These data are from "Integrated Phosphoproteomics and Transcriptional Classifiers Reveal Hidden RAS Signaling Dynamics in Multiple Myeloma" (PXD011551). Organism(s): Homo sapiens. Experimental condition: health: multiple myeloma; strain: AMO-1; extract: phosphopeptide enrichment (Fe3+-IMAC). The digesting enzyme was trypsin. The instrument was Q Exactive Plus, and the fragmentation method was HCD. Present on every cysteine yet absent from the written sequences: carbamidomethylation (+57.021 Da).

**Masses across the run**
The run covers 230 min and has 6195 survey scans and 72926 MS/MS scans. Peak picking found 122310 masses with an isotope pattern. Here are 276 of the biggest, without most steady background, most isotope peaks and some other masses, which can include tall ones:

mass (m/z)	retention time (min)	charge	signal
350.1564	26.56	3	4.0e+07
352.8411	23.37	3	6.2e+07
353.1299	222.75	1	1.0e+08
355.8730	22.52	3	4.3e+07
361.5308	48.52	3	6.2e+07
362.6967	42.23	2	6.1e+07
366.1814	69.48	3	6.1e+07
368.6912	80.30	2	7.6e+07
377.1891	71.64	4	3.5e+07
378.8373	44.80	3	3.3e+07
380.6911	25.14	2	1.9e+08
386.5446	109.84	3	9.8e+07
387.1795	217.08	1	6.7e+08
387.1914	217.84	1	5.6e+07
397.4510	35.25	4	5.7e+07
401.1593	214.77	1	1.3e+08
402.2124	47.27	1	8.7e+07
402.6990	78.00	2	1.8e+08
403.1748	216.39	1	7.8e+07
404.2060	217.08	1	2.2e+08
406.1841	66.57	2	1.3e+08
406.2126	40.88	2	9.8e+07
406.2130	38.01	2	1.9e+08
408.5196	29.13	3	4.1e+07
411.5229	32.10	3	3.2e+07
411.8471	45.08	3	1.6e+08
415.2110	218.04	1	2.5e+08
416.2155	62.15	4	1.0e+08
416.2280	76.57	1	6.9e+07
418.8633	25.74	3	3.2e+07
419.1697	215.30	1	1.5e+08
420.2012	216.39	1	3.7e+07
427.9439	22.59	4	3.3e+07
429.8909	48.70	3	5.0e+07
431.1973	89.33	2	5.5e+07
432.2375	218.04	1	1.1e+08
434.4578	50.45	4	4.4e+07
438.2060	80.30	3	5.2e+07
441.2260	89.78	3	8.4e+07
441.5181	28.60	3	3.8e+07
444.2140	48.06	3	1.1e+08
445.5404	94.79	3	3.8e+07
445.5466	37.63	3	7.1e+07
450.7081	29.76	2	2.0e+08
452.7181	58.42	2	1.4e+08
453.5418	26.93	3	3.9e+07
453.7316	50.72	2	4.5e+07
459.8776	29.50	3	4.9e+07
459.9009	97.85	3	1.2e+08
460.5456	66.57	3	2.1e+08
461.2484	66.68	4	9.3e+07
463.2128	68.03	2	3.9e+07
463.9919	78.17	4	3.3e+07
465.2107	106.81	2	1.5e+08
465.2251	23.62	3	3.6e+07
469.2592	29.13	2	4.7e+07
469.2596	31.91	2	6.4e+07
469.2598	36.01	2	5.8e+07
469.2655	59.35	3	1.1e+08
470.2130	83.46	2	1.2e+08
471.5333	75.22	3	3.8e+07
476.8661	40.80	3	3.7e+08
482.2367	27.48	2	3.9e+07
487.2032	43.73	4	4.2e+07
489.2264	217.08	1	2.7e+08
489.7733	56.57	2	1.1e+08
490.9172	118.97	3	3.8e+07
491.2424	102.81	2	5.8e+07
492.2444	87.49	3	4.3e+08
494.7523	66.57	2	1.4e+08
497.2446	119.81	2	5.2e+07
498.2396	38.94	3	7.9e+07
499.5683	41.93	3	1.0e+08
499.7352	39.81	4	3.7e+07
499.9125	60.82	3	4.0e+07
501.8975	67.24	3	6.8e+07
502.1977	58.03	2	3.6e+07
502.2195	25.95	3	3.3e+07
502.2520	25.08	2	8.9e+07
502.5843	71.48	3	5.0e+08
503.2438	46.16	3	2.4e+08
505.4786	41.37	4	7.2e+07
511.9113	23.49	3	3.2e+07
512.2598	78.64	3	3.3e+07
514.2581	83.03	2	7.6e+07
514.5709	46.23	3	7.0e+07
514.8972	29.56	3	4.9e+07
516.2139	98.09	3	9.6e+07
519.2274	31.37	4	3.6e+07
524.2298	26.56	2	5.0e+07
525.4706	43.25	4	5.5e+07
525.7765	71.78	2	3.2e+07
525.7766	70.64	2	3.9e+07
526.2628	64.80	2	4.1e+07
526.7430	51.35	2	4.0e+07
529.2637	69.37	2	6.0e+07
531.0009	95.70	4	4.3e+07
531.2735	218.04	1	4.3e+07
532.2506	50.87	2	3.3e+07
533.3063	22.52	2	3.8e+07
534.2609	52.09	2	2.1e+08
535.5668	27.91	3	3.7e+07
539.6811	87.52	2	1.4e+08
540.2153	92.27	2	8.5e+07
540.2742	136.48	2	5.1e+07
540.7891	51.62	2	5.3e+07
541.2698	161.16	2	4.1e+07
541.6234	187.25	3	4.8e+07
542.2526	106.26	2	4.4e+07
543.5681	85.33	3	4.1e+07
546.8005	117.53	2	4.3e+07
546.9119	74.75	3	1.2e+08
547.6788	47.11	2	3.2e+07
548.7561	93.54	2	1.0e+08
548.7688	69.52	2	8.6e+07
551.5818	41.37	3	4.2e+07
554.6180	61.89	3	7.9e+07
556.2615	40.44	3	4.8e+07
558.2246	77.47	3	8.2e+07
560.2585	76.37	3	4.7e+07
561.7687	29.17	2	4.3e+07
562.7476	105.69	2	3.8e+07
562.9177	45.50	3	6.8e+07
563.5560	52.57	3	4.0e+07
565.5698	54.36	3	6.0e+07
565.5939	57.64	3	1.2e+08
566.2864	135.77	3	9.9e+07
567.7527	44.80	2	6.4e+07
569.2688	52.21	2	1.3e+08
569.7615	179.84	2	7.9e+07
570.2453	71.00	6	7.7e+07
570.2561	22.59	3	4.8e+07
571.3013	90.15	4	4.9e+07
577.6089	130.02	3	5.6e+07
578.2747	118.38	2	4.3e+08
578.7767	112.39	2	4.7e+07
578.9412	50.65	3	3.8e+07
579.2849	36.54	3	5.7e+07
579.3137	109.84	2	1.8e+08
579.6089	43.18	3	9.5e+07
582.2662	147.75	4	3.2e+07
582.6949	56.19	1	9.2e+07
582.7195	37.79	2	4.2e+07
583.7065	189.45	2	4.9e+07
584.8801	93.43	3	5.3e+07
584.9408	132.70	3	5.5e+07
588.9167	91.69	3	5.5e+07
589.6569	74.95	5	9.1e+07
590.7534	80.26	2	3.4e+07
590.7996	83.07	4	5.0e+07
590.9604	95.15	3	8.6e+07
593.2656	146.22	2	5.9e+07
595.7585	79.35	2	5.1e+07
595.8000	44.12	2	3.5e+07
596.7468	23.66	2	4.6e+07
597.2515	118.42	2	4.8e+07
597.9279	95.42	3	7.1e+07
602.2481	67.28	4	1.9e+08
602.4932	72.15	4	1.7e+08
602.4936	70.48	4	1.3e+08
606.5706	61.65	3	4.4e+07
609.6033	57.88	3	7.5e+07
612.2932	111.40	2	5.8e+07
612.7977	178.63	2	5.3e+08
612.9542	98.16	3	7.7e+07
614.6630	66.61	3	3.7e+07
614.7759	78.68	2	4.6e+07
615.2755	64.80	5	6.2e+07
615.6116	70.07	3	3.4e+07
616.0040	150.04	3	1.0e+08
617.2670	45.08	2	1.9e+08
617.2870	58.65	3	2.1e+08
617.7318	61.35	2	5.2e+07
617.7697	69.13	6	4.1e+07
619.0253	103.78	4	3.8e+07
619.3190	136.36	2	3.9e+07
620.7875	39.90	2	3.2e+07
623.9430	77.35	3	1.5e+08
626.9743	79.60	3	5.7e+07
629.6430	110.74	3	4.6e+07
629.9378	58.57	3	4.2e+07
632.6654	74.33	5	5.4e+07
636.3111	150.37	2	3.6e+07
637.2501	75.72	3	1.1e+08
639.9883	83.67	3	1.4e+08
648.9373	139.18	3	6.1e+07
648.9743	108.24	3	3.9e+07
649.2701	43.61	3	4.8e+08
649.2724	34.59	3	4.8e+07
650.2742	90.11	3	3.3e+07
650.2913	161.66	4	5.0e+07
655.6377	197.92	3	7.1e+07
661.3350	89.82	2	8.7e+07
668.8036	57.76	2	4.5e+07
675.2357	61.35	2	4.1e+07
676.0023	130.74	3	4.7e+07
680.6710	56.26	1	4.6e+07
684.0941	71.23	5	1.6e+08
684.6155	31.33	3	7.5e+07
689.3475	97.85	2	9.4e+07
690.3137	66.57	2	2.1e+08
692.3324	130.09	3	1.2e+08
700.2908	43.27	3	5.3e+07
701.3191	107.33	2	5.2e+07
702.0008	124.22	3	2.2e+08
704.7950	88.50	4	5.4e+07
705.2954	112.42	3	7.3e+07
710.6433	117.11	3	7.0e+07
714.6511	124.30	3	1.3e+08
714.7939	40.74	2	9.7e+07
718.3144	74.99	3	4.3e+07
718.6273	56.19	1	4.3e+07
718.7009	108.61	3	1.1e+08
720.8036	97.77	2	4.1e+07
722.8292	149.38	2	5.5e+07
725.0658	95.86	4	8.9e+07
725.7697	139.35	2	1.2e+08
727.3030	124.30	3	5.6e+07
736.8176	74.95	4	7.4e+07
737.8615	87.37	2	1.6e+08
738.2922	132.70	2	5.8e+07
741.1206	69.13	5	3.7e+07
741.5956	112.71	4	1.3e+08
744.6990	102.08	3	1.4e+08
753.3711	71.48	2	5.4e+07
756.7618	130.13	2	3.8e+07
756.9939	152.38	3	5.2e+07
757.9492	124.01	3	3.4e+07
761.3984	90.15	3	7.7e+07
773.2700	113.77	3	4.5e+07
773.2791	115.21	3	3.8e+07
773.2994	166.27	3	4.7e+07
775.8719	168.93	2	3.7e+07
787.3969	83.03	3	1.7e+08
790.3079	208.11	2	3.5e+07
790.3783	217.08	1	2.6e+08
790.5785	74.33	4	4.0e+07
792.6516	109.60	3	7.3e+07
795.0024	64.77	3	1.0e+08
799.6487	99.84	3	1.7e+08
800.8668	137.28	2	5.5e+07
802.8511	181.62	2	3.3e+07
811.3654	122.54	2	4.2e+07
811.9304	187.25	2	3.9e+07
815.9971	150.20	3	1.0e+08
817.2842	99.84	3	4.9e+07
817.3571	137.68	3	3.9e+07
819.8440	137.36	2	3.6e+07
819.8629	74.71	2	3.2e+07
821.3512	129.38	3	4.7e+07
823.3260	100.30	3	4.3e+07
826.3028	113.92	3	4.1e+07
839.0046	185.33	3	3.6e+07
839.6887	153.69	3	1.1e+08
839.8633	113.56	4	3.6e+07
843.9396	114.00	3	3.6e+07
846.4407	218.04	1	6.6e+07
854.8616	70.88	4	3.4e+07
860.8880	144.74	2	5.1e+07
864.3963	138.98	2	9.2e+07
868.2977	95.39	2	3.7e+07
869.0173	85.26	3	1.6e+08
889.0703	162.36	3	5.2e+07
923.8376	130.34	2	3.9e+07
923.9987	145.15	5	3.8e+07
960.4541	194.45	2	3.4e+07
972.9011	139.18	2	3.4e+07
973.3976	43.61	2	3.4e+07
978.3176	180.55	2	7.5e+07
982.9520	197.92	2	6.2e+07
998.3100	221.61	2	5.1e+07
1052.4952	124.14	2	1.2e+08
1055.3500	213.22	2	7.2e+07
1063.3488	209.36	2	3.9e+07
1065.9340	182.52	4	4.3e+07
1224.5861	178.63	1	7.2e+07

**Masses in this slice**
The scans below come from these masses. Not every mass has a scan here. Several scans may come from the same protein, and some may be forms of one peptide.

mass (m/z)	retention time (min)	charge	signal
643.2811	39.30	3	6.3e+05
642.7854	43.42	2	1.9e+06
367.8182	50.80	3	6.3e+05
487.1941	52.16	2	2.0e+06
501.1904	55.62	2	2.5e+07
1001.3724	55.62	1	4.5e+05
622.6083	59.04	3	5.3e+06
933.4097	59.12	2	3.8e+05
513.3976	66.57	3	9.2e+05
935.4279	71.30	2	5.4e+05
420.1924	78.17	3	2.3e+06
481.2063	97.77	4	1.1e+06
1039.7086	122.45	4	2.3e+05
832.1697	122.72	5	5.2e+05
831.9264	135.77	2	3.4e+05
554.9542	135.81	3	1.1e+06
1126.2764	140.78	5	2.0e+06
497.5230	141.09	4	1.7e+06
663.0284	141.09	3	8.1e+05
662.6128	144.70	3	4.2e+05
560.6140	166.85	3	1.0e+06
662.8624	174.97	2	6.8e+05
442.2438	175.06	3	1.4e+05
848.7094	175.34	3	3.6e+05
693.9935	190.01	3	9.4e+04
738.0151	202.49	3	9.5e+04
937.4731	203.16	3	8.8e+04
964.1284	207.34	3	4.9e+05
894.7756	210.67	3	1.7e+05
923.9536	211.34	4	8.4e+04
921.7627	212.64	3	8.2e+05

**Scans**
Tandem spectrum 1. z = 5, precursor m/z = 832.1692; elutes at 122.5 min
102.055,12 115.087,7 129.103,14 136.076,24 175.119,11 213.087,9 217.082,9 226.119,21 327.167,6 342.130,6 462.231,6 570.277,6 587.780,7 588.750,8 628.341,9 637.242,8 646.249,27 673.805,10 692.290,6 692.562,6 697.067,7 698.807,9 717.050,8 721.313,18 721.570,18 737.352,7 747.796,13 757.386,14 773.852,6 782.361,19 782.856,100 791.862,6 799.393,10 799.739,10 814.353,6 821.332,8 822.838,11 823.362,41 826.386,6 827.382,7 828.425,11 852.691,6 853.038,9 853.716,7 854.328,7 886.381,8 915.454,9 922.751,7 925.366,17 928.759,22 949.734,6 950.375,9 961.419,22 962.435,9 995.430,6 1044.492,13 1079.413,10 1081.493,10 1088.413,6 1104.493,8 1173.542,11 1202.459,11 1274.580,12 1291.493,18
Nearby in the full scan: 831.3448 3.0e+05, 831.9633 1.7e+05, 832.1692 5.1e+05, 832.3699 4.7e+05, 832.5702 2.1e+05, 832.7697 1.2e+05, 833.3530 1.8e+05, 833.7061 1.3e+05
Labelled peaks: 175.119 (y1 +R); 226.119 (y3^2+ +FE); 737.352 (y6 +ASQ); 1081.493 (y9 +SQE); 673.805 (y11^2+ +HQ); 823.362 (y14^2+ +PSD); 852.691 (y23^3+); 886.381 (y24^3+ +T); 961.419 (y26^3+ +PQ); 217.082 (b2 +TD); 628.341 (b6); 757.386 (b7 +E); 828.425 (b8 +A); 915.454 (b9 +S); 1044.492 (b10 +E); 1173.542 (b11 +E); 1274.580 (b12 +T); 814.353 (y14-18^2+); 327.167 (internal TPQ); 102.055 (imm E)
Best hit: TDRVGVEASEETPQTSSSSARPGT[Phospho]PSDHQSQEASQFER via the M+1 peak
Posterior probability: 0.15
Alternatives: TDRVGVEASEETPQTS[Phospho]SSSARPGTPSDHQSQEASQFER via the M+1 peak (prob. 0.15); TDRVGVEASEETPQTSS[Phospho]SSARPGTPSDHQSQEASQFER via the M+1 peak (prob. 0.15); TDRVGVEASEETPQTSSS[Phospho]SARPGTPSDHQSQEASQFER via the M+1 peak (prob. 0.15)

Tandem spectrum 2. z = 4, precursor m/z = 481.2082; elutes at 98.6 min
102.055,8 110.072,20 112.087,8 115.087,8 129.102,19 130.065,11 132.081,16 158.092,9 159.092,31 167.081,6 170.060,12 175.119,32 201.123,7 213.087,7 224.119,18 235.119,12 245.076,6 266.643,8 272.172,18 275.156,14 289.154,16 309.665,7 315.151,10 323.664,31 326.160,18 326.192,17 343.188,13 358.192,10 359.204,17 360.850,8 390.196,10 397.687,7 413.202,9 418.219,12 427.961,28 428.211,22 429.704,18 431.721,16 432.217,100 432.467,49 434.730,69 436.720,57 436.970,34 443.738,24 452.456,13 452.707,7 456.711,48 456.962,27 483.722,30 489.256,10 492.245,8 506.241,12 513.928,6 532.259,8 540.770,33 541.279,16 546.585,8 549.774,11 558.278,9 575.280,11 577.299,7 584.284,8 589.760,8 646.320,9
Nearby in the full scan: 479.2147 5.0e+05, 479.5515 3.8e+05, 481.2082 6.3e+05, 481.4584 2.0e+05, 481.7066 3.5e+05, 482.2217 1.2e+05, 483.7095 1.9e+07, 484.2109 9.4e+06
Labelled peaks: 175.119 (y1 +R); 418.219 (y3 +GW); 489.256 (y4 +A); 483.722 (y8^2+); 589.760 (y10^2+ +PD); 343.188 (b2 +WR); 577.299 (b4 +PH); 289.154 (b4^2+); 158.092 (y1-17); 558.278 (y5-98); 434.730 (y8-98^2+); 492.245 (y9-98^2+); 540.770 (y10-98^2+); 326.160 (b2-17); 646.320 (b5-98); 323.664 (b5-98^2+); 429.704 (b7-98^2+); 456.711 (precursor-98^4+); 110.072 (imm H); 112.087 (imm R-17); 159.092 (imm W); 456.962 (precursor-98^4+ isotope)
Best hit: WRPHS[Phospho]PDGPRS[Phospho]AGWR
Posterior probability: 0.99
Alternatives: none close

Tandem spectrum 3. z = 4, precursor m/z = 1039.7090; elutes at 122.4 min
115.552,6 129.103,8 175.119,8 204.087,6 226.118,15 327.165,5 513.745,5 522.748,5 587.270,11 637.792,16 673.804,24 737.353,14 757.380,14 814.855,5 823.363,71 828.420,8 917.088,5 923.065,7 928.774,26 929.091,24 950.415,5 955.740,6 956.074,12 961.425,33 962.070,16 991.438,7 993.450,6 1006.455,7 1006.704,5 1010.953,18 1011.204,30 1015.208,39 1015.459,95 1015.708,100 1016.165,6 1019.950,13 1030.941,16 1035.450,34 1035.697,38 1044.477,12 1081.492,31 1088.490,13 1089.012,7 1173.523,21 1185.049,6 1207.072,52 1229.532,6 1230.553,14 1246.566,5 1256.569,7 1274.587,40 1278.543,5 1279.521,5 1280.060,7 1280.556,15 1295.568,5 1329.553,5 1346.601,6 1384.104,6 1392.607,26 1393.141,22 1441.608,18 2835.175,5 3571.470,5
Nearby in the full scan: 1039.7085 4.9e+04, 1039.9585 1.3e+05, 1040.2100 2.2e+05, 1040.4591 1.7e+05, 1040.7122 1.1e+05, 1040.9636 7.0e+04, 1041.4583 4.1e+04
Labelled peaks: 175.119 (y1 +R); 226.118 (y3^2+ +FE); 737.353 (y6 +ASQ); 1081.492 (y9 +SQE); 1346.601 (y11 +HQ); 673.804 (y11^2+); 823.363 (y14^2+ +PSD); 1278.543 (y23^2+); 1441.608 (y26^2+ +PQT); 961.425 (y26^3+); 757.380 (b7); 828.420 (b8 +A); 1044.477 (b10 +SE); 522.748 (b10^2+); 1173.523 (b11 +E); 587.270 (b11^2+); 1274.587 (b12 +T); 637.792 (b12^2+); 1088.490 (b21^2+); 814.855 (y14-17^2+); 1019.950 (y18-98^2+); 1229.532 (y23-98^2+); 1280.060 (y24-98^2+); 1384.104 (y25-18^2+); 1392.607 (y26-98^2+); 513.745 (b10-18^2+); 1256.569 (b12-18); 1207.072 (b24-98^2+); 1295.568 (b25-18^2+); 1015.208 (precursor-98^4+); 1035.450 (precursor-17^4+); 327.165 (internal TPQ); 1015.459 (precursor-98^4+ isotope); 1015.708 (precursor-98^4+ 2nd isotope); 1035.697 (precursor-17^4+ isotope); 1280.556 (y24-98^2+ isotope)
Best hit: TDRVGVEASEETPQTSSSSARPGT[Phospho]PSDHQSQEASQFER
Posterior probability: 0.60
Alternatives: TDRVGVEASEETPQTS[Phospho]SSSARPGTPSDHQSQEASQFER (prob. 0.05); TDRVGVEASEETPQTSSS[Phospho]SARPGTPSDHQSQEASQFER (prob. 0.05); TDRVGVEASEETPQTSS[Phospho]SSARPGTPSDHQSQEASQFER (prob. 0.05)

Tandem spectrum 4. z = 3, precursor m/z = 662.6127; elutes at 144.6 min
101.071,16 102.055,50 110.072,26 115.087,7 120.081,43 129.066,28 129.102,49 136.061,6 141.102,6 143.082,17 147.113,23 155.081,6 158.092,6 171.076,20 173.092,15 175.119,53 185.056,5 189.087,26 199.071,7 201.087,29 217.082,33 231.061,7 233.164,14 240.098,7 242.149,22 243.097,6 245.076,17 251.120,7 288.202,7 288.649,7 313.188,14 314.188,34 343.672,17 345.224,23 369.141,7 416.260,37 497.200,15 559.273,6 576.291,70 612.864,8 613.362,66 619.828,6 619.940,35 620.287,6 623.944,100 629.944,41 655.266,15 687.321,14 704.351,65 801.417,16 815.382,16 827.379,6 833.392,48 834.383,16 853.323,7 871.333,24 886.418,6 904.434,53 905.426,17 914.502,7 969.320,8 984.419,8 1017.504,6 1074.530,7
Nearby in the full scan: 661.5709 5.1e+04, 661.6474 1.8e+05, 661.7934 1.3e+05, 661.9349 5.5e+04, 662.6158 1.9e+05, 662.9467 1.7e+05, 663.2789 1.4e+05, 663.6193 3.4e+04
Labelled peaks: 175.119 (y1 +R); 288.202 (y2 +I); 345.224 (y3 +G); 416.260 (y4 +A); 576.291 (y5 +C); 288.649 (y5^2+); 704.351 (y6 +Q); 833.392 (y7 +E); 904.434 (y8 +A); 1017.504 (y9 +L); 1074.530 (y10 +G); 217.082 (b2 +TD); 969.320 (b9); 158.092 (y1-17); 687.321 (y6-17); 815.382 (y7-18); 886.418 (y8-18); 199.071 (b2-18); 871.333 (b9-98); 984.419 (b10-98); 189.087 (a2); 129.066 (internal AG); 173.092 (internal AE-28); 201.087 (internal AE); 242.149 (internal GLA); 101.071 (imm Q); 102.055 (imm E)
Best hit: TDPSDS[Phospho]QTGLAEQCAGIR
Posterior probability: 0.50
Alternatives: TDPS[Phospho]DSQTGLAEQCAGIR (prob. 0.30); TDPSDSQT[Phospho]GLAEQCAGIR (prob. 0.15)

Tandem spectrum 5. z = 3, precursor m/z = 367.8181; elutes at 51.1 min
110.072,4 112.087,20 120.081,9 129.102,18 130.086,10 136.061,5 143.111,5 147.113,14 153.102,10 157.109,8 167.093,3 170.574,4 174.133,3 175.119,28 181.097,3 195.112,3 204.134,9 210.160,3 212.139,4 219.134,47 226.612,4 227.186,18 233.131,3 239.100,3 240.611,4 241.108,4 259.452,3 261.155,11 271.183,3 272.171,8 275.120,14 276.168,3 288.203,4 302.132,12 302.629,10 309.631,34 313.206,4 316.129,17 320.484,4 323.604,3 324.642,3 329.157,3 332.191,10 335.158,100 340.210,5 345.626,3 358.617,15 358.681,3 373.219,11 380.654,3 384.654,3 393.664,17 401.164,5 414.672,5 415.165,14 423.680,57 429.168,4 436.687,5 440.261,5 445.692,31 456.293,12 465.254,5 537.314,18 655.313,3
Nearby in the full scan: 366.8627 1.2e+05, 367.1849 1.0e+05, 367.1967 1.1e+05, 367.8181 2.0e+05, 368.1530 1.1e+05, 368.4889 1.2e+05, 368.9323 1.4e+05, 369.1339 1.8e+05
Labelled peaks: nothing assigned
Best hit: unassigned

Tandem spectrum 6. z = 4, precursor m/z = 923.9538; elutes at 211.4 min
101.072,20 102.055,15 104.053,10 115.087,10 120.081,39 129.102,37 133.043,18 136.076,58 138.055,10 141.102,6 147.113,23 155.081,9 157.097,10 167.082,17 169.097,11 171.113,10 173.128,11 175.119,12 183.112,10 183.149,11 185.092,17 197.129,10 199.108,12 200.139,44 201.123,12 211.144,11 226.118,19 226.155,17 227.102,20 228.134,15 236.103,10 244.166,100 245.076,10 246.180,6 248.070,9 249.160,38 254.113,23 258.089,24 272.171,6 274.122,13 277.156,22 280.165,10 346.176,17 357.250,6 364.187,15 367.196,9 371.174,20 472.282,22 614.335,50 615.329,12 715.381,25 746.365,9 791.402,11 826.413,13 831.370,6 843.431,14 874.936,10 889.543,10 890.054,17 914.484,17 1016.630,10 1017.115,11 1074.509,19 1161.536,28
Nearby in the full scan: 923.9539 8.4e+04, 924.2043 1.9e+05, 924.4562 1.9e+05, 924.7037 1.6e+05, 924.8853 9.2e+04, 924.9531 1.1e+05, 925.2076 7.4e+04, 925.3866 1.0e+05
Labelled peaks: 147.113 (y1 +K); 244.166 (y2 +P); 357.250 (y3 +I); 614.335 (y5 +PC); 715.381 (y6 +T); 843.431 (y7 +Q); 914.484 (y8 +A); 1074.509 (y9 +C); 1161.536 (y10 +S); 277.156 (b2 +LY); 364.187 (b3 +S); 129.102 (y1-18); 226.155 (y2-18); 826.413 (y7-17); 346.176 (b3-18); 249.160 (a2); 371.174 (internal CLP); 101.072 (imm Q); 104.053 (imm M); 133.043 (imm C(cam)); 136.076 (imm Y)
Best hit: LYSISS[Phospho]QVSSAVMKSLLCLPSSISCAQTPCIPK
Posterior probability: 0.25
Alternatives: LYSIS[Phospho]SQVSSAVMKSLLCLPSSISCAQTPCIPK (prob. 0.15); LYSISSQVS[Phospho]SAVMKSLLCLPSSISCAQTPCIPK (prob. 0.15); LYSISSQVSS[Phospho]AVMKSLLCLPSSISCAQTPCIPK (prob. 0.10)

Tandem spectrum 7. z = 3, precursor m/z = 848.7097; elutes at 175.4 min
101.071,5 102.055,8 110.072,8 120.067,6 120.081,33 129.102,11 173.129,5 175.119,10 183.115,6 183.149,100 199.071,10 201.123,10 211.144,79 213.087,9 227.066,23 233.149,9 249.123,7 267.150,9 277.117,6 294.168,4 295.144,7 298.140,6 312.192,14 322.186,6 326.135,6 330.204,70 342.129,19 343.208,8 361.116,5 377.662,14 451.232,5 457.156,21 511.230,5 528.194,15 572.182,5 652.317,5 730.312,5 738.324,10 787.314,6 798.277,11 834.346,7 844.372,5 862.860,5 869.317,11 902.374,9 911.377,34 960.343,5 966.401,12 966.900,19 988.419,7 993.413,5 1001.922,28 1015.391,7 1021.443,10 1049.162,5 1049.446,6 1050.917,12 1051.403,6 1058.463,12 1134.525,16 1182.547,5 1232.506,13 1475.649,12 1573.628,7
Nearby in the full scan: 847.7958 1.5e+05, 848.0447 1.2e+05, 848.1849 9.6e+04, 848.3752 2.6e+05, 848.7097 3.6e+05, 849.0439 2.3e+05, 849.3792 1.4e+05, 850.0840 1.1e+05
Labelled peaks: 120.067 (y1 +T); 233.149 (y2 +I); 330.204 (y3 +P); 294.168 (b2 +HR); 652.317 (b6); 1232.506 (b12); 1573.628 (b15 +PED); 787.314 (b15^2+); 1015.391 (b19^2+); 1050.917 (b20^2+ +A); 102.055 (y1-18); 312.192 (y3-18); 1021.443 (b11-98); 511.230 (b11-98^2+); 1134.525 (b12-98); 1475.649 (b15-98); 738.324 (b15-98^2+); 844.372 (b17-98^2+); 966.401 (b19-98^2+); 1001.922 (b20-98^2+); 1058.463 (b21-98^2+); 342.129 (internal PED); 457.156 (internal EDPD); 528.194 (internal PDEDA); 110.072 (imm H); 966.900 (b19-98^2+ isotope)
Best hit: HRATGEGGAS[Phospho]DLPEDPDEDAIPIT via the M+1 peak
Posterior probability: 0.90
Alternatives: none close

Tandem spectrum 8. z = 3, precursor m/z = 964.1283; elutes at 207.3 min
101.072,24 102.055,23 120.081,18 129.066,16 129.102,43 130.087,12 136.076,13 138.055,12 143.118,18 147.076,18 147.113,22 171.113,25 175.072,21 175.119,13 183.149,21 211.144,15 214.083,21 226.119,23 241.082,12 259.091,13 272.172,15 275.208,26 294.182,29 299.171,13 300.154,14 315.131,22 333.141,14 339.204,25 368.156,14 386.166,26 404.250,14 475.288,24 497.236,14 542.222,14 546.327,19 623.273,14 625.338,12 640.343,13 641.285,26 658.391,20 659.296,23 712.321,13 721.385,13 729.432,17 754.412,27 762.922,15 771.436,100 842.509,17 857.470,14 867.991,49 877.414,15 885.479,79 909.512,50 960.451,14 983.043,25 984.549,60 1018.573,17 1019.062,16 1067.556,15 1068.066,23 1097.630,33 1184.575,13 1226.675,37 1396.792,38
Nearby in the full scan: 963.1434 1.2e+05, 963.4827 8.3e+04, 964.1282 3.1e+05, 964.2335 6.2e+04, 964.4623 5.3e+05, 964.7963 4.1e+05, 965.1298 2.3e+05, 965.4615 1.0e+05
Labelled peaks: 147.113 (y1 +K); 275.208 (y2 +K); 404.250 (y3 +E); 475.288 (y4 +A); 546.327 (y5 +A); 771.436 (y7 +PQ); 885.479 (y8 +N); 984.549 (y9 +V); 1097.630 (y10 +I); 1226.675 (y11 +E); 1396.792 (y13 +GL); 762.922 (y14^2+ +Q); 867.991 (y16^2+ +PL); 1067.556 (y19^2+ +AFT[Phospho]); 175.072 (b2 +SS); 333.141 (b4 +GT); 129.102 (y1-18); 130.087 (y1-17); 754.412 (y7-17); 909.512 (y17-98^2+); 983.043 (y18-98^2+); 214.083 (b3-18); 315.131 (b4-18); 386.166 (b5-18); 659.296 (b8-98); 877.414 (b10-98); 147.076 (a2); 143.118 (internal VA-28); 171.113 (internal VA); 183.149 (internal PL-28); 211.144 (internal PL); 226.119 (internal PQ); 299.171 (internal LQG); 300.154 (internal GLE); 339.204 (internal PLQ); 497.236 (internal PQAAE); 101.072 (imm Q); 102.055 (imm E); 120.081 (imm F); 1068.066 (y19^2+ isotope)
Best hit: SSGTASS[Phospho]VAFT[Phospho]PLQGLEIVNPQAAEKK
Posterior probability: 0.55
Alternatives: SSGTAS[Phospho]SVAFT[Phospho]PLQGLEIVNPQAAEKK (prob. 0.40)

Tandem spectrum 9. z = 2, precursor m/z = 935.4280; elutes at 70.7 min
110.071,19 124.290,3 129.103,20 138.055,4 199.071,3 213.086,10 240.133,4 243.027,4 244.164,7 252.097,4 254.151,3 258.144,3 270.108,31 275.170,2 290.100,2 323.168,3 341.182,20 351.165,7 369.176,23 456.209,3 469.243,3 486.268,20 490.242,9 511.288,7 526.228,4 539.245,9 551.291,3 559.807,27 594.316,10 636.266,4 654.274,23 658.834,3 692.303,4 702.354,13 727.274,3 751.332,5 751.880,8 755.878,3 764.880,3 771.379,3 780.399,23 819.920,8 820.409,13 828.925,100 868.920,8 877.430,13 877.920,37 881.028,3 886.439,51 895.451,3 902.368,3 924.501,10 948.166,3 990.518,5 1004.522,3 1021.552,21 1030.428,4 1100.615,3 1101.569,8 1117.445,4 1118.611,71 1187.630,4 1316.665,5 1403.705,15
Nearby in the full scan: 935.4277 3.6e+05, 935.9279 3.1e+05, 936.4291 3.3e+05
Labelled peaks: 275.170 (y2 +QK); 486.268 (y4 +PN); 924.501 (y8); 1021.552 (y9 +P); 1118.611 (y10 +P); 559.807 (y10^2+); 877.920 (y16^2+); 213.086 (b2 +DP); 270.108 (b3 +G); 369.176 (b4 +V); 456.209 (b5 +S); 129.103 (y1-18); 258.144 (y2-17); 469.243 (y4-17); 1004.522 (y9-17); 1101.569 (y10-17); 551.291 (y10-17^2+); 1187.630 (y11-98); 594.316 (y11-98^2+); 1316.665 (y12-98); 658.834 (y12-98^2+); 1403.705 (y13-98); 702.354 (y13-98^2+); 751.880 (y14-98^2+); 780.399 (y15-98^2+); 828.925 (y16-98^2+); 252.097 (b3-18); 351.165 (b4-18); 654.274 (b7-98); 341.182 (a4); 886.439 (precursor-98^2+); 254.151 (internal PGV)
Best hit: DPGVSES[Phospho]PPPGRQPNQK
Posterior probability: 0.99
Alternatives: none close

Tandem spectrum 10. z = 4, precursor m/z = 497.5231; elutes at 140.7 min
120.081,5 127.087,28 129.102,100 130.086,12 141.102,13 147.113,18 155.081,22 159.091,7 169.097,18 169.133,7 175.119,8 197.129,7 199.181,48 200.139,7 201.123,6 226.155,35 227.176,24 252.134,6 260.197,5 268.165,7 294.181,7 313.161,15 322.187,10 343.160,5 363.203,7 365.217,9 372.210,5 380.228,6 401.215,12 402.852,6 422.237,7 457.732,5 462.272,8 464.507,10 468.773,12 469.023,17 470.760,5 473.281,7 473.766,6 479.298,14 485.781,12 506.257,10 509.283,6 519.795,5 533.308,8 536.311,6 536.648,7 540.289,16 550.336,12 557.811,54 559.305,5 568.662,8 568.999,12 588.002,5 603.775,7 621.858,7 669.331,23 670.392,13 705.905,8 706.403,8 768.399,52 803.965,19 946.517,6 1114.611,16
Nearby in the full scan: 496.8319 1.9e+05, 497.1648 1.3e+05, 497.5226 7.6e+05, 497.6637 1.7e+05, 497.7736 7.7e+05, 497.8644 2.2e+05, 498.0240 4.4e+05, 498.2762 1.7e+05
Labelled peaks: 147.113 (y1 +K); 260.197 (y2 +L); 380.228 (b4); 479.298 (b5 +V); 550.336 (b6 +A); 129.102 (y1-18); 130.086 (y1-17); 946.517 (y7-98); 473.766 (y7-98^2+); 509.283 (y8-98^2+); 1114.611 (y9-98); 557.811 (y9-98^2+); 621.858 (y10-98^2+); 670.392 (y11-98^2+); 705.905 (y12-98^2+); 803.965 (y14-98^2+); 169.097 (b2-17); 363.203 (b4-17); 462.272 (b5-17); 533.308 (b6-17); 252.134 (internal GPP); 268.165 (internal PVA); 294.181 (internal PPV); 365.217 (internal PPVA); 120.081 (imm F); 159.091 (imm W); 706.403 (y12-98^2+ isotope)
Best hit: KGPPVAPKPAWFRQS[Phospho]LK
Posterior probability: 0.99
Alternatives: none close

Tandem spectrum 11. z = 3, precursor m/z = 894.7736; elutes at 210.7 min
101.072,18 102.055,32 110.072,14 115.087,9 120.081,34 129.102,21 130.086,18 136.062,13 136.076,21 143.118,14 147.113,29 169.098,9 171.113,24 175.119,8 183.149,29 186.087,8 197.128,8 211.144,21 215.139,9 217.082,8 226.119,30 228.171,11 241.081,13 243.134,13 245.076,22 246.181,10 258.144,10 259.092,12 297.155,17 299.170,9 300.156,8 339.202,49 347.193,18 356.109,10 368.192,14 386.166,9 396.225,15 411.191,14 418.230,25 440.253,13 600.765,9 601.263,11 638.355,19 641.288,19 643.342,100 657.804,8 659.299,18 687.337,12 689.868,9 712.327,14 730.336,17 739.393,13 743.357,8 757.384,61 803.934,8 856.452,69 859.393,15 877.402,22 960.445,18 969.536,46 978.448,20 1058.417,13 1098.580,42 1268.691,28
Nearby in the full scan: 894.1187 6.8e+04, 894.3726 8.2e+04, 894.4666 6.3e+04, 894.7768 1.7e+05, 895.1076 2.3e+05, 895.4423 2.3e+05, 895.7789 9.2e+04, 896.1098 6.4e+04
Labelled peaks: 147.113 (y1 +K); 347.193 (y3 +AE); 418.230 (y4 +A); 643.342 (y6 +PQ); 757.384 (y7 +N); 856.452 (y8 +V); 969.536 (y9 +I); 1098.580 (y10 +E); 1268.691 (y12 +GL); 129.102 (y1-18); 130.086 (y1-17); 258.144 (y2-18); 689.868 (y13-18^2+); 386.166 (b5-98); 659.299 (b8-98); 730.336 (b9-98); 877.402 (b10-98); 978.448 (b11-98); 1058.417 (b11-18); 143.118 (internal VA-28); 171.113 (internal VA); 183.149 (internal PL-28); 186.087 (internal QG); 211.144 (internal PL); 215.139 (internal LE-28); 226.119 (internal PQ); 243.134 (internal LE); 297.155 (internal PQA); 299.170 (internal LQG); 300.156 (internal GLE); 339.202 (internal PLQ); 368.192 (internal PQAA); 396.225 (internal PLQG); 440.253 (internal TPLQ); 638.355 (internal PLQGLE); 101.072 (imm Q); 102.055 (imm E); 120.081 (imm F)
Best hit: S[Phospho]SGTASSVAFTPLQGLEIVNPQAAEK
Posterior probability: 0.25
Alternatives: SSGTAS[Phospho]SVAFTPLQGLEIVNPQAAEK (prob. 0.20); SS[Phospho]GTASSVAFTPLQGLEIVNPQAAEK (prob. 0.20); SSGT[Phospho]ASSVAFTPLQGLEIVNPQAAEK (prob. 0.15)

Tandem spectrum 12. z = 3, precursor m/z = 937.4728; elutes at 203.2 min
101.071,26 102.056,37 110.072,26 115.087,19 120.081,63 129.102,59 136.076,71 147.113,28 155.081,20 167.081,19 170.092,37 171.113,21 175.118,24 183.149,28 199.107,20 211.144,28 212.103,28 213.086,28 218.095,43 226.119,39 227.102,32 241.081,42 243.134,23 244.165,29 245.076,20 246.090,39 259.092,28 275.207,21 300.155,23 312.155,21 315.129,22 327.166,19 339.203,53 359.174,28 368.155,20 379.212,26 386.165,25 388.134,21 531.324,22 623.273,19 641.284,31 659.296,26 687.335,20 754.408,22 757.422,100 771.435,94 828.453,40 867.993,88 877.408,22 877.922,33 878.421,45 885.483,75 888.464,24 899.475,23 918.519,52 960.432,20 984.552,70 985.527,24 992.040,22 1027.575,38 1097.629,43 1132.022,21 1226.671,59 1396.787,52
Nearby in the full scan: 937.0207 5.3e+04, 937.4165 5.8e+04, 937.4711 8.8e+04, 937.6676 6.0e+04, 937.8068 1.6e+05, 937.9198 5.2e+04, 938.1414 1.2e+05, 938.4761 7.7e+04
Labelled peaks: 147.113 (y1 +K); 275.207 (y2 +K); 771.435 (y7); 885.483 (y8 +N); 984.552 (y9 +V); 1097.629 (y10 +I); 1226.671 (y11 +E); 1396.787 (y13 +GL); 867.993 (y16^2+ +PLQ); 918.519 (y17^2+ +T); 992.040 (y18^2+ +F); 1027.575 (y19^2+ +A); 129.102 (y1-18); 754.408 (y7-17); 315.129 (b4-18); 386.165 (b5-18); 659.296 (b8-98); 877.408 (b10-98); 300.155 (internal GLE); 339.203 (internal PLQ); 101.071 (imm Q); 102.056 (imm E); 120.081 (imm F)
Best hit: SSGTASS[Phospho]VAFTPLQGLEIVNPQAAEKK
Posterior probability: 0.20
Alternatives: S[Phospho]SGTASSVAFTPLQGLEIVNPQAAEKK (prob. 0.20); SSGTAS[Phospho]SVAFTPLQGLEIVNPQAAEKK (prob. 0.20); SSGT[Phospho]ASSVAFTPLQGLEIVNPQAAEKK (prob. 0.15)

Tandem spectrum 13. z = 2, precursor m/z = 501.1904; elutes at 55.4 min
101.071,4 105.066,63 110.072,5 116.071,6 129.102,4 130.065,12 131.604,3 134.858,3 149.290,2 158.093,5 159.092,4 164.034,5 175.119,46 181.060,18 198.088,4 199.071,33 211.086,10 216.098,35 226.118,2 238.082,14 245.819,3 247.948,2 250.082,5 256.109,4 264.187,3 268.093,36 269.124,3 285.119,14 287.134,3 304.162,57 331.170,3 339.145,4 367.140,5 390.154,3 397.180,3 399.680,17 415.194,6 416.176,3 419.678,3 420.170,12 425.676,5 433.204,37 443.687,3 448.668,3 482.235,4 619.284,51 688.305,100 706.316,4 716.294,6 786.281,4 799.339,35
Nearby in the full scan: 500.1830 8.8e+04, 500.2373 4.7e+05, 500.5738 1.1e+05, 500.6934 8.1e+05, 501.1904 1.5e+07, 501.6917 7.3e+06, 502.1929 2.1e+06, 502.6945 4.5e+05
Labelled peaks: 175.119 (y1 +R); 304.162 (y2 +E); 433.204 (y3 +E); 619.284 (y4 +W); 786.281 (y5 +S[Phospho]); 216.098 (b2 +SQ); 158.093 (y1-17); 287.134 (y2-17); 415.194 (y3-18); 416.176 (y3-17); 688.305 (y5-98); 448.668 (y6-18^2+); 198.088 (b2-18); 199.071 (b2-17); 285.119 (b3-98); 101.071 (imm Q); 159.092 (imm W)
Best hit: SQS[Phospho]WEER
Posterior probability: 0.99
Alternatives: none close

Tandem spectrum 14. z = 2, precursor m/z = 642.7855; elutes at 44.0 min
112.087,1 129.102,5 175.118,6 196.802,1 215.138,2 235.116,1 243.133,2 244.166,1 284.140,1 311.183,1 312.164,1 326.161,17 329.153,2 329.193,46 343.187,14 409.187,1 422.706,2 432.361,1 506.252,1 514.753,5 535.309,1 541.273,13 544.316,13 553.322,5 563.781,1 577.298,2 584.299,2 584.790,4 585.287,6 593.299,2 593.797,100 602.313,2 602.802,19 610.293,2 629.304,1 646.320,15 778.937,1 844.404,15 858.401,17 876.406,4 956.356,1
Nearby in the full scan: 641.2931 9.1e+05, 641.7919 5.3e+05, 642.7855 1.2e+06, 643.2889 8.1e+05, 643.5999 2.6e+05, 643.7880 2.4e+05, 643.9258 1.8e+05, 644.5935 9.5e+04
Relative to scan 2, the neutral mass is about 637.25 Da lighter. Recurring here: scan 2's b2, b4 and y1.
Labelled peaks: 175.118 (y1 +R); 329.193 (y3 +GP); 541.273 (y5 +PD); 343.187 (b2 +WR); 577.298 (b4 +PH); 311.183 (y3-18); 312.164 (y3-17); 610.293 (y6-98); 844.404 (y8-98); 422.706 (y8-98^2+); 326.161 (b2-17); 646.320 (b5-98); 858.401 (b7-98); 593.797 (precursor-98^2+); 235.116 (internal PH); 112.087 (imm R-17)
Best hit: WRPHS[Phospho]PDGPR
Posterior probability: 0.99
Alternatives: none close

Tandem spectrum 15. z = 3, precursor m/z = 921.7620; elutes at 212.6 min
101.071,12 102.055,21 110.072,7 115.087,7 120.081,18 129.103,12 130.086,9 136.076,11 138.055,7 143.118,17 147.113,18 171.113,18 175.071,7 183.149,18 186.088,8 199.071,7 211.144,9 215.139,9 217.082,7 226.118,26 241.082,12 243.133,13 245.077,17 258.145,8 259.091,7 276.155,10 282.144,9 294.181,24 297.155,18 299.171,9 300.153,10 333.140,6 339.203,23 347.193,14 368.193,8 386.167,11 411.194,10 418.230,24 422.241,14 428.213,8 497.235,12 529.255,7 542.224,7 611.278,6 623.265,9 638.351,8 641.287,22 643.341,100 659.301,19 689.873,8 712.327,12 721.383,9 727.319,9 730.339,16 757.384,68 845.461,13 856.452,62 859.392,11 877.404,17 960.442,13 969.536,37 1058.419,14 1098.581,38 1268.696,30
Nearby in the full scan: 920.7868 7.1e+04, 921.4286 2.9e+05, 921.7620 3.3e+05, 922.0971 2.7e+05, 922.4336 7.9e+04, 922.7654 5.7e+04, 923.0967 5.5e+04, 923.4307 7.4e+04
Labelled peaks: 147.113 (y1 +K); 276.155 (y2 +E); 347.193 (y3 +A); 418.230 (y4 +A); 643.341 (y6 +PQ); 757.384 (y7 +N); 856.452 (y8 +V); 969.536 (y9 +I); 1098.581 (y10 +E); 1268.696 (y12 +GL); 175.071 (b2 +SS); 333.140 (b4 +GT); 129.103 (y1-18); 130.086 (y1-17); 258.145 (y2-18); 689.873 (y13-18^2+); 845.461 (y16-98^2+); 386.167 (b5-18); 659.301 (b8-98); 730.339 (b9-98); 877.404 (b10-98); 1058.419 (b11-98); 143.118 (internal VA-28); 171.113 (internal VA); 183.149 (internal PL-28); 186.088 (internal QG); 211.144 (internal PL); 215.139 (internal LE-28); 226.118 (internal PQ); 243.133 (internal LE); 282.144 (internal GLE-18); 297.155 (internal PQA); 299.171 (internal LQG); 300.153 (internal GLE); 339.203 (internal PLQ); 368.193 (internal PQAA); 428.213 (internal QGLE); 497.235 (internal PQAAE); 638.351 (internal PLQGLE); 101.071 (imm Q); 102.055 (imm E); 120.081 (imm F)
Best hit: SSGTAS[Phospho]SVAFT[Phospho]PLQGLEIVNPQAAEK via the M+1 peak
Posterior probability: 0.50
Alternatives: SSGTASS[Phospho]VAFT[Phospho]PLQGLEIVNPQAAEK via the M+1 peak (prob. 0.45)

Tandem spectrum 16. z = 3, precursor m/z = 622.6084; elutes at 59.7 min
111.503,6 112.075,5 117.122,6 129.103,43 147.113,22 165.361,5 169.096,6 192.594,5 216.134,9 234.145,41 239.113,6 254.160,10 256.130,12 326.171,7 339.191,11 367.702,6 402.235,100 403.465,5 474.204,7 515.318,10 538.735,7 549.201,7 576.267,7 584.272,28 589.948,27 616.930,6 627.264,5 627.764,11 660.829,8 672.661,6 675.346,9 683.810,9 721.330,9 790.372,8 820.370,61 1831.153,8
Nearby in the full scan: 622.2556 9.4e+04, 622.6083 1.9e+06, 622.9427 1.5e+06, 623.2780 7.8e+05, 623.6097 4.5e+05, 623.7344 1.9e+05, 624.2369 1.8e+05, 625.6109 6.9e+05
Labelled peaks: 147.113 (y1 +K); 234.145 (y2 +S); 402.235 (y4 +PA); 515.318 (y5 +L); 675.346 (y6 +C); 790.372 (y7 +D); 474.204 (b8^2+); 129.103 (y1-18); 216.134 (y2-18); 820.370 (y15-98^2+); 339.191 (b6-98^2+); 367.702 (b7-98^2+); 627.264 (b11-98^2+); 683.810 (b12-98^2+); 589.948 (precursor-98^3+); 616.930 (precursor-17^3+); 169.096 (internal PA); 254.160 (internal PR); 256.130 (internal PAS)
Best hit: KPRPS[Phospho]EGDEDCLPASK
Posterior probability: 0.99
Alternatives: none close

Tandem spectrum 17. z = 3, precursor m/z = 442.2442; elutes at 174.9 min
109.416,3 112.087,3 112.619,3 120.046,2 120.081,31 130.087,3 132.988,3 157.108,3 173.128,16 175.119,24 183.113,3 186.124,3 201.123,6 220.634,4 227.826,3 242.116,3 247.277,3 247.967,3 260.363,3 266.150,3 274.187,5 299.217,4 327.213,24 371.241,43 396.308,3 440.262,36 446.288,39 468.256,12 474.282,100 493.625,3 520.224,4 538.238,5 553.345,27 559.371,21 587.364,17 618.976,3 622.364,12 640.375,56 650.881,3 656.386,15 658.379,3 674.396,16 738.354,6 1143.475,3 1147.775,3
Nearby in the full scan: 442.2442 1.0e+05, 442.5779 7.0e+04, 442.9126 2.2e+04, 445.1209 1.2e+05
Labelled peaks: 175.119 (y1 +R); 274.187 (y2 +V); 371.241 (y3 +P); 186.124 (y3^2+); 538.238 (y4 +S[Phospho]); 738.354 (y6 +SL); 327.213 (b3 +RVA); 474.282 (b4 +F); 587.364 (b5 +I); 674.396 (b6 +S); 157.108 (y1-18); 440.262 (y4-98); 520.224 (y4-18); 220.634 (y4-98^2+); 553.345 (y5-98); 640.375 (y6-98); 120.081 (b2-17^2+); 656.386 (b6-18); 299.217 (a3); 446.288 (a4); 559.371 (a5); 173.128 (internal IS-28); 183.113 (internal IS-18); 201.123 (internal IS); 112.087 (imm R-17)
Best hit: RVAFISLS[Phospho]PVR
Posterior probability: 0.99
Alternatives: none close

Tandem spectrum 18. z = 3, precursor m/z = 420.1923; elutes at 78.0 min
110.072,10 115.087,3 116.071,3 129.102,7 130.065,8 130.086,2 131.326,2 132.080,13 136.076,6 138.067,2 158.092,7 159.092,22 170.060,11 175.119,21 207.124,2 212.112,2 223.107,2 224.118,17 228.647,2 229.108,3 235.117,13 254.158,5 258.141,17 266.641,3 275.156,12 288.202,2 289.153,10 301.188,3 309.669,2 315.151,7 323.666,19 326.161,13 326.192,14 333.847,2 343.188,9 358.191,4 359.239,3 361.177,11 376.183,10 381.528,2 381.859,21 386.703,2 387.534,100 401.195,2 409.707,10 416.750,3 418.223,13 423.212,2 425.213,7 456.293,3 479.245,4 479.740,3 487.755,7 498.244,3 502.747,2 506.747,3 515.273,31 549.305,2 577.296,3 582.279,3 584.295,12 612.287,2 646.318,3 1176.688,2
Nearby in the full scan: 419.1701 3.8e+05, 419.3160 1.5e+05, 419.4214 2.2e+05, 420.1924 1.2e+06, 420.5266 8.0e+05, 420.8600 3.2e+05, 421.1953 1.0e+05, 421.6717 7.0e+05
Labelled peaks: 175.119 (y1 +R); 418.223 (y3 +GW); 515.273 (y4 +P); 258.141 (y4^2+); 343.188 (b2 +WR); 577.296 (b4 +PH); 289.153 (b4^2+); 158.092 (y1-17); 401.195 (y3-17); 498.244 (y4-17); 584.295 (y5-98); 361.177 (y6-98^2+); 409.707 (y7-98^2+); 487.755 (y8-98^2+); 326.161 (b2-17); 423.212 (b3-17); 212.112 (b3-17^2+); 646.318 (b5-98); 323.666 (b5-98^2+); 549.305 (a4); 387.534 (precursor-98^3+); 207.124 (internal PH-28); 235.117 (internal PH); 110.072 (imm H); 159.092 (imm W)
Best hit: WRPHS[Phospho]PGWR
Posterior probability: 0.99
Alternatives: none close

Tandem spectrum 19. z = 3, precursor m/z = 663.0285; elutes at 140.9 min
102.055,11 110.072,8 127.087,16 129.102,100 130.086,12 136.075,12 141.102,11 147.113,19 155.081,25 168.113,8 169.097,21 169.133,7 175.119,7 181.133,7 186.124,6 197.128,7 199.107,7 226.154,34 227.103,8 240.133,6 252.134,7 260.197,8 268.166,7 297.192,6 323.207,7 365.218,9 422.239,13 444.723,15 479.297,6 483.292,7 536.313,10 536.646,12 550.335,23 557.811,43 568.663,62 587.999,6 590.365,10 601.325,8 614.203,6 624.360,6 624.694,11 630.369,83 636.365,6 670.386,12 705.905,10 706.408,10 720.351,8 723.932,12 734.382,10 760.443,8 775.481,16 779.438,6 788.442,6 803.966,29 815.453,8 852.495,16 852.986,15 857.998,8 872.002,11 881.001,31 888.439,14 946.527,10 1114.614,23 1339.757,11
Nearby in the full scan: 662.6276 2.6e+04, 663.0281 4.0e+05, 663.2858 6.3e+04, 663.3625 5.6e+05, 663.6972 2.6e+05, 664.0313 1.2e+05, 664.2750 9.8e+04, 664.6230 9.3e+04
The same neutral mass as scan 10, in a different charge state and at about the same time. Recurring here: that scan's b5, b6, y1 and y2.
Labelled peaks: 147.113 (y1 +K); 260.197 (y2 +L); 601.325 (y15^3+); 186.124 (b2 +KG); 479.297 (b5 +PPV); 550.335 (b6 +A); 775.481 (b8 +PK); 129.102 (y1-18); 130.086 (y1-17); 760.443 (y6-98); 946.527 (y7-98); 1114.614 (y9-98); 557.811 (y9-98^2+); 1339.757 (y11-98); 670.386 (y11-98^2+); 705.905 (y12-98^2+); 803.966 (y14-98^2+); 852.495 (y15-98^2+); 881.001 (y16-98^2+); 168.113 (b2-18); 169.097 (b2-17); 815.453 (b15-98^2+); 872.002 (b16-98^2+); 630.369 (precursor-98^3+); 127.087 (internal GP-28); 155.081 (internal GP); 169.133 (internal PV-28); 197.128 (internal PV); 226.154 (internal PK); 252.134 (internal GPP); 268.166 (internal PVA); 297.192 (internal APK); 323.207 (internal PKP); 365.218 (internal PPVA); 590.365 (internal PPVAPK); 706.408 (y12-98^2+ isotope)
Best hit: KGPPVAPKPAWFRQS[Phospho]LK
Posterior probability: 0.99
Alternatives: none close

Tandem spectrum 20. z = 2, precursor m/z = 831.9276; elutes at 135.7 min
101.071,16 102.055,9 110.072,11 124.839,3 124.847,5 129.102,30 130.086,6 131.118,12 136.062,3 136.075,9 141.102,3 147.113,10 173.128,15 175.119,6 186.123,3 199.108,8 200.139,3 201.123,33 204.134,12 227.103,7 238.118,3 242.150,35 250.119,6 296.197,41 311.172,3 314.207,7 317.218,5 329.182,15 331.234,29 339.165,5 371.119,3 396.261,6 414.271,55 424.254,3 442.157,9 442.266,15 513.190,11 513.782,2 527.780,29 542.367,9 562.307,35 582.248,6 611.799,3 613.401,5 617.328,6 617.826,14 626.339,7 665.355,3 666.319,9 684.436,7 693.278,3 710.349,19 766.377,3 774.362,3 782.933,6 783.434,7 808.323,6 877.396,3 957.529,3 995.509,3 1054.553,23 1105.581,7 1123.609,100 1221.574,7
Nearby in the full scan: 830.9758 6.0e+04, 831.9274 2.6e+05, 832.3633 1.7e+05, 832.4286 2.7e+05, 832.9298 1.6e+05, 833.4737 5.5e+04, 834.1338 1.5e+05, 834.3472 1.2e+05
Labelled peaks: 147.113 (y1 +K); 204.134 (y2 +G); 317.218 (y3 +L); 414.271 (y4 +P); 542.367 (y5 +K); 613.401 (y6 +A); 684.436 (y7 +A); 957.529 (y10 +SGE); 1221.574 (y12 +PS[Phospho]); 201.123 (b2 +LS); 314.207 (b3 +L); 442.266 (b4 +Q); 129.102 (y1-18); 130.086 (y1-17); 186.123 (y2-18); 396.261 (y4-18); 513.782 (y11-98^2+); 1123.609 (y12-98); 562.307 (y12-98^2+); 626.339 (y13-98^2+); 666.319 (y13-18^2+); 766.377 (y15-18^2+); 296.197 (b3-18); 424.254 (b4-18); 173.128 (a2); 782.933 (precursor-98^2+); 200.139 (internal AK); 242.150 (internal LQ); 311.172 (internal SLQ-18); 329.182 (internal SLQ); 101.071 (imm Q); 102.055 (imm E); 783.434 (precursor-98^2+ isotope)
Best hit: LSLQPS[Phospho]SGEAAKPLGK
Posterior probability: 0.98
Alternatives: none close

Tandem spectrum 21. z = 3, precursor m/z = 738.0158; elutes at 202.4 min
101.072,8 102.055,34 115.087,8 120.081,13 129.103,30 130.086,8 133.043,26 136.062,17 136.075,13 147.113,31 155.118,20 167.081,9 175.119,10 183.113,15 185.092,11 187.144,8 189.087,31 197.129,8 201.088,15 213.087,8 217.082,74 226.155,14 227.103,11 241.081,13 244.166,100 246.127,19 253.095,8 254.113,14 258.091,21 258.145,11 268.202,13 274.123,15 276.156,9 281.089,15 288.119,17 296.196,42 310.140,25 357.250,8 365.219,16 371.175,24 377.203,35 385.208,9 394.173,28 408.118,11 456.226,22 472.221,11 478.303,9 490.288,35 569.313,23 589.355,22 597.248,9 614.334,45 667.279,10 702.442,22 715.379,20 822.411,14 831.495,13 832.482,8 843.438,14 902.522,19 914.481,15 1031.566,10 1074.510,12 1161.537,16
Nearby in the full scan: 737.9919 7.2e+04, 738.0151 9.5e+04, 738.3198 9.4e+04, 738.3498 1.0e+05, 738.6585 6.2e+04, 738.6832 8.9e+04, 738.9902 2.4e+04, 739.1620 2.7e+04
Labelled peaks: 147.113 (y1 +K); 244.166 (y2 +P); 357.250 (y3 +I); 614.334 (y5 +PC); 715.379 (y6 +T); 843.438 (y7 +Q); 914.481 (y8 +A); 1074.510 (y9 +C); 1161.537 (y10 +S); 281.089 (b2 +S[Phospho]L); 394.173 (b3 +L); 129.103 (y1-18); 130.086 (y1-17); 226.155 (y2-18); 183.113 (b2-98); 296.196 (b3-98); 456.226 (b4-98); 569.313 (b5-98); 253.095 (a2); 371.175 (internal CLP); 385.208 (internal LPSS); 472.221 (internal TPCI); 101.072 (imm Q); 133.043 (imm C(cam))
Best hit: S[Phospho]LLCLPSSISCAQTPCIPK
Posterior probability: 0.99
Alternatives: none close

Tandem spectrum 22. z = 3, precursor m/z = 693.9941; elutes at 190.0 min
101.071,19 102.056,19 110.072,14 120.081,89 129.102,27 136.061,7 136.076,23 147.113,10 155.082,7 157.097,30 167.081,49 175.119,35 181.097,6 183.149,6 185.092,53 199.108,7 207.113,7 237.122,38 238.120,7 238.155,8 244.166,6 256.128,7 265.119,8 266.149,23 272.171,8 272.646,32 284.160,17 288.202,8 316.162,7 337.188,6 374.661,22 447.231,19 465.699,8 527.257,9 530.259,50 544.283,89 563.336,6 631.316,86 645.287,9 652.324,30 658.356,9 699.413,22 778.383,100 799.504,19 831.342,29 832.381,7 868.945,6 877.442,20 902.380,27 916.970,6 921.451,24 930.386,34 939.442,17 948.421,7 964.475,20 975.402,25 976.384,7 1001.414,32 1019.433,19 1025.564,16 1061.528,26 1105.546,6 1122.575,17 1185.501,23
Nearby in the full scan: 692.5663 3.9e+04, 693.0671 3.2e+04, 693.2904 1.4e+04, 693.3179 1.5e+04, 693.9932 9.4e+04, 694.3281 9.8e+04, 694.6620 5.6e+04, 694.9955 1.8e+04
Labelled peaks: 175.119 (y1 +R); 447.231 (y4 +TGN); 544.283 (y5 +P); 272.646 (y5^2+); 631.316 (y6 +S); 316.162 (y6^2+); 778.383 (y7 +F); 877.442 (y8 +V); 964.475 (y9 +S); 1061.528 (y10 +P); 1019.433 (b9); 527.257 (y5-17); 652.324 (b6-98); 930.386 (b8-18); 465.699 (b8-18^2+); 921.451 (b9-98); 1001.414 (b9-18); 1105.546 (b11-98); 1185.501 (b11-18); 155.082 (a2); 157.097 (internal PS-28); 167.081 (internal PS-18); 181.097 (internal PT-18); 185.092 (internal PS); 199.108 (internal PT); 238.120 (internal APS-18); 256.128 (internal APS); 266.149 (internal PSV-18); 284.160 (internal PSV); 101.071 (imm Q); 120.081 (imm F)
Best hit: [Gln->pyro-Glu]-QAPFRS[Phospho]PTAPSVFSPTGNR
Posterior probability: 0.98
Alternatives: none close

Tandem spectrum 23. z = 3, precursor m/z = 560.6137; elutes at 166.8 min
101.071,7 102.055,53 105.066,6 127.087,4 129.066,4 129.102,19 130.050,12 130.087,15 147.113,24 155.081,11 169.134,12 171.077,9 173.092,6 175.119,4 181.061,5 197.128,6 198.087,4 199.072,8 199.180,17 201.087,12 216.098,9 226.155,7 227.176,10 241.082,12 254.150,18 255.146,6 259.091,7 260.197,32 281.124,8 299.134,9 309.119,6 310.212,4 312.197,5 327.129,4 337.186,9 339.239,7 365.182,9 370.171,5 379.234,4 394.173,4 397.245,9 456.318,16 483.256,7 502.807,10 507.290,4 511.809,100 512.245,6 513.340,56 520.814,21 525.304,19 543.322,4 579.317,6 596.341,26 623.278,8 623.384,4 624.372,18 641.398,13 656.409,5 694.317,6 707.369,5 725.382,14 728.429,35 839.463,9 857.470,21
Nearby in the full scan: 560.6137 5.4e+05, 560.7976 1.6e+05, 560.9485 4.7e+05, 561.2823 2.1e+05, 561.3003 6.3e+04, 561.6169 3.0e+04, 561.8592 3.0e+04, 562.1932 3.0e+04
Labelled peaks: 147.113 (y1 +K); 260.197 (y2 +L); 456.318 (y4 +PV); 513.340 (y5 +G); 641.398 (y6 +Q); 728.429 (y7 +S); 857.470 (y8 +E); 227.176 (b2 +LL); 394.173 (b3 +S[Phospho]); 623.278 (b5 +TQ); 694.317 (b6 +A); 129.102 (y1-18); 130.087 (y1-17); 624.372 (y6-17); 839.463 (y8-18); 397.245 (b4-98); 525.304 (b5-98); 596.341 (b6-98); 725.382 (b7-98); 199.180 (a2); 127.087 (internal GP-28); 155.081 (internal GP); 169.134 (internal PV-28); 173.092 (internal AE-28); 197.128 (internal PV); 198.087 (internal SQ-18); 201.087 (internal AE); 216.098 (internal SQ); 241.082 (internal EE-18); 254.150 (internal GPV); 259.091 (internal EE); 310.212 (internal PVL); 370.171 (internal SQGP); 101.071 (imm Q); 102.055 (imm E)
Best hit: LLS[Phospho]TQAEESQGPVLK
Posterior probability: 0.80
Alternatives: LLST[Phospho]QAEESQGPVLK (prob. 0.15)

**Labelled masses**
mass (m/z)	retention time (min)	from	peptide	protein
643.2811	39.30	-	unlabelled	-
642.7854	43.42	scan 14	WRPHS[Phospho]PDGPR	GIGYF2
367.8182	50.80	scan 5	unlabelled	-
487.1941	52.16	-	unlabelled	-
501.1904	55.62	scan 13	SQS[Phospho]WEER	GIGYF2
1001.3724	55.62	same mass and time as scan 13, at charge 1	SQS[Phospho]WEER	GIGYF2
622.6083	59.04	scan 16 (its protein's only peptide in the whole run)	KPRPS[Phospho]EGDEDCLPASK	RPP30 (rests on one peptide)
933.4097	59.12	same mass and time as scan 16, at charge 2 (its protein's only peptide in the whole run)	KPRPS[Phospho]EGDEDCLPASK	RPP30 (rests on one peptide)
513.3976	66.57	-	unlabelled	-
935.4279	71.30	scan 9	DPGVSES[Phospho]PPPGRQPNQK	IL16
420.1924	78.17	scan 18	WRPHS[Phospho]PGWR	a variant or close relative of GIGYF2
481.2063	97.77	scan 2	WRPHS[Phospho]PDGPRS[Phospho]AGWR	GIGYF2
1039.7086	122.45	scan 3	TDRVGVEASEETPQTSSSSARPGT[Phospho]PSDHQSQEASQFER (uncertain)	GIGYF2, if the peptide is right
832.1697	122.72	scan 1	TDRVGVEASEETPQTSSSSARPGT[Phospho]PSDHQSQEASQFER via the M+1 peak (only a guess)	GIGYF2, if the peptide is right
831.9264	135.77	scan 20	LSLQPS[Phospho]SGEAAKPLGK	IL16
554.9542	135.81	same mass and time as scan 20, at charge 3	LSLQPS[Phospho]SGEAAKPLGK	IL16
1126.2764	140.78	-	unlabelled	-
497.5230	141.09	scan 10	KGPPVAPKPAWFRQS[Phospho]LK	IL16
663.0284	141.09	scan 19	KGPPVAPKPAWFRQS[Phospho]LK	IL16
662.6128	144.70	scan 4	TDPSDS[Phospho]QTGLAEQCAGIR (site uncertain)	CDKN1B
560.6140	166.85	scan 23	LLS[Phospho]TQAEESQGPVLK (site uncertain)	IL16
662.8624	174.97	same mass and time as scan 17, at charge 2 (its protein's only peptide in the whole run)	RVAFISLS[Phospho]PVR	UBN2 (rests on one peptide)
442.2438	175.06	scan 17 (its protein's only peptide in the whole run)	RVAFISLS[Phospho]PVR	UBN2 (rests on one peptide)
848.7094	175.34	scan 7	HRATGEGGAS[Phospho]DLPEDPDEDAIPIT via the M+1 peak	-
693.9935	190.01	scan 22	[Gln->pyro-Glu]-QAPFRS[Phospho]PTAPSVFSPTGNR	NELFA
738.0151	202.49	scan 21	S[Phospho]LLCLPSSISCAQTPCIPK	IL16
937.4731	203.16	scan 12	SSGTASS[Phospho]VAFTPLQGLEIVNPQAAEKK (only a guess)	PRPF31, if the peptide is right
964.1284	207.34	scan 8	SSGTASS[Phospho]VAFT[Phospho]PLQGLEIVNPQAAEKK (site uncertain)	PRPF31
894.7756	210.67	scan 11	S[Phospho]SGTASSVAFTPLQGLEIVNPQAAEK (only a guess)	PRPF31, if the peptide is right
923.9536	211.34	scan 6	LYSISS[Phospho]QVSSAVMKSLLCLPSSISCAQTPCIPK (only a guess)	IL16, if the peptide is right
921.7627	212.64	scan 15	SSGTAS[Phospho]SVAFT[Phospho]PLQGLEIVNPQAAEK via the M+1 peak (site uncertain)	PRPF31

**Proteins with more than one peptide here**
- Scans 2, 13, 14 and 18: 4 peptides of GRB10-interacting GYF protein 2 (GIGYF2, Q6Y7W6) or of its close relatives. Scans 1 and 3 may belong here too.
- Scans 8 and 15: 2 peptides of U4/U6 small nuclear ribonucleoprotein Prp31 (PRPF31, Q8WWY3). These scans cover residues 445-471 of its 499 residues. Scans 11 and 12 may belong here too.
- Scans 9, 10, 19, 20, 21 and 23: 5 peptides of Pro-interleukin-16 (IL16, Q14005). These scans cover residues 781-797, 862-877, 916-932, 944-958 and 1001-1019 of its 1332 residues. Scan 6 may belong here too.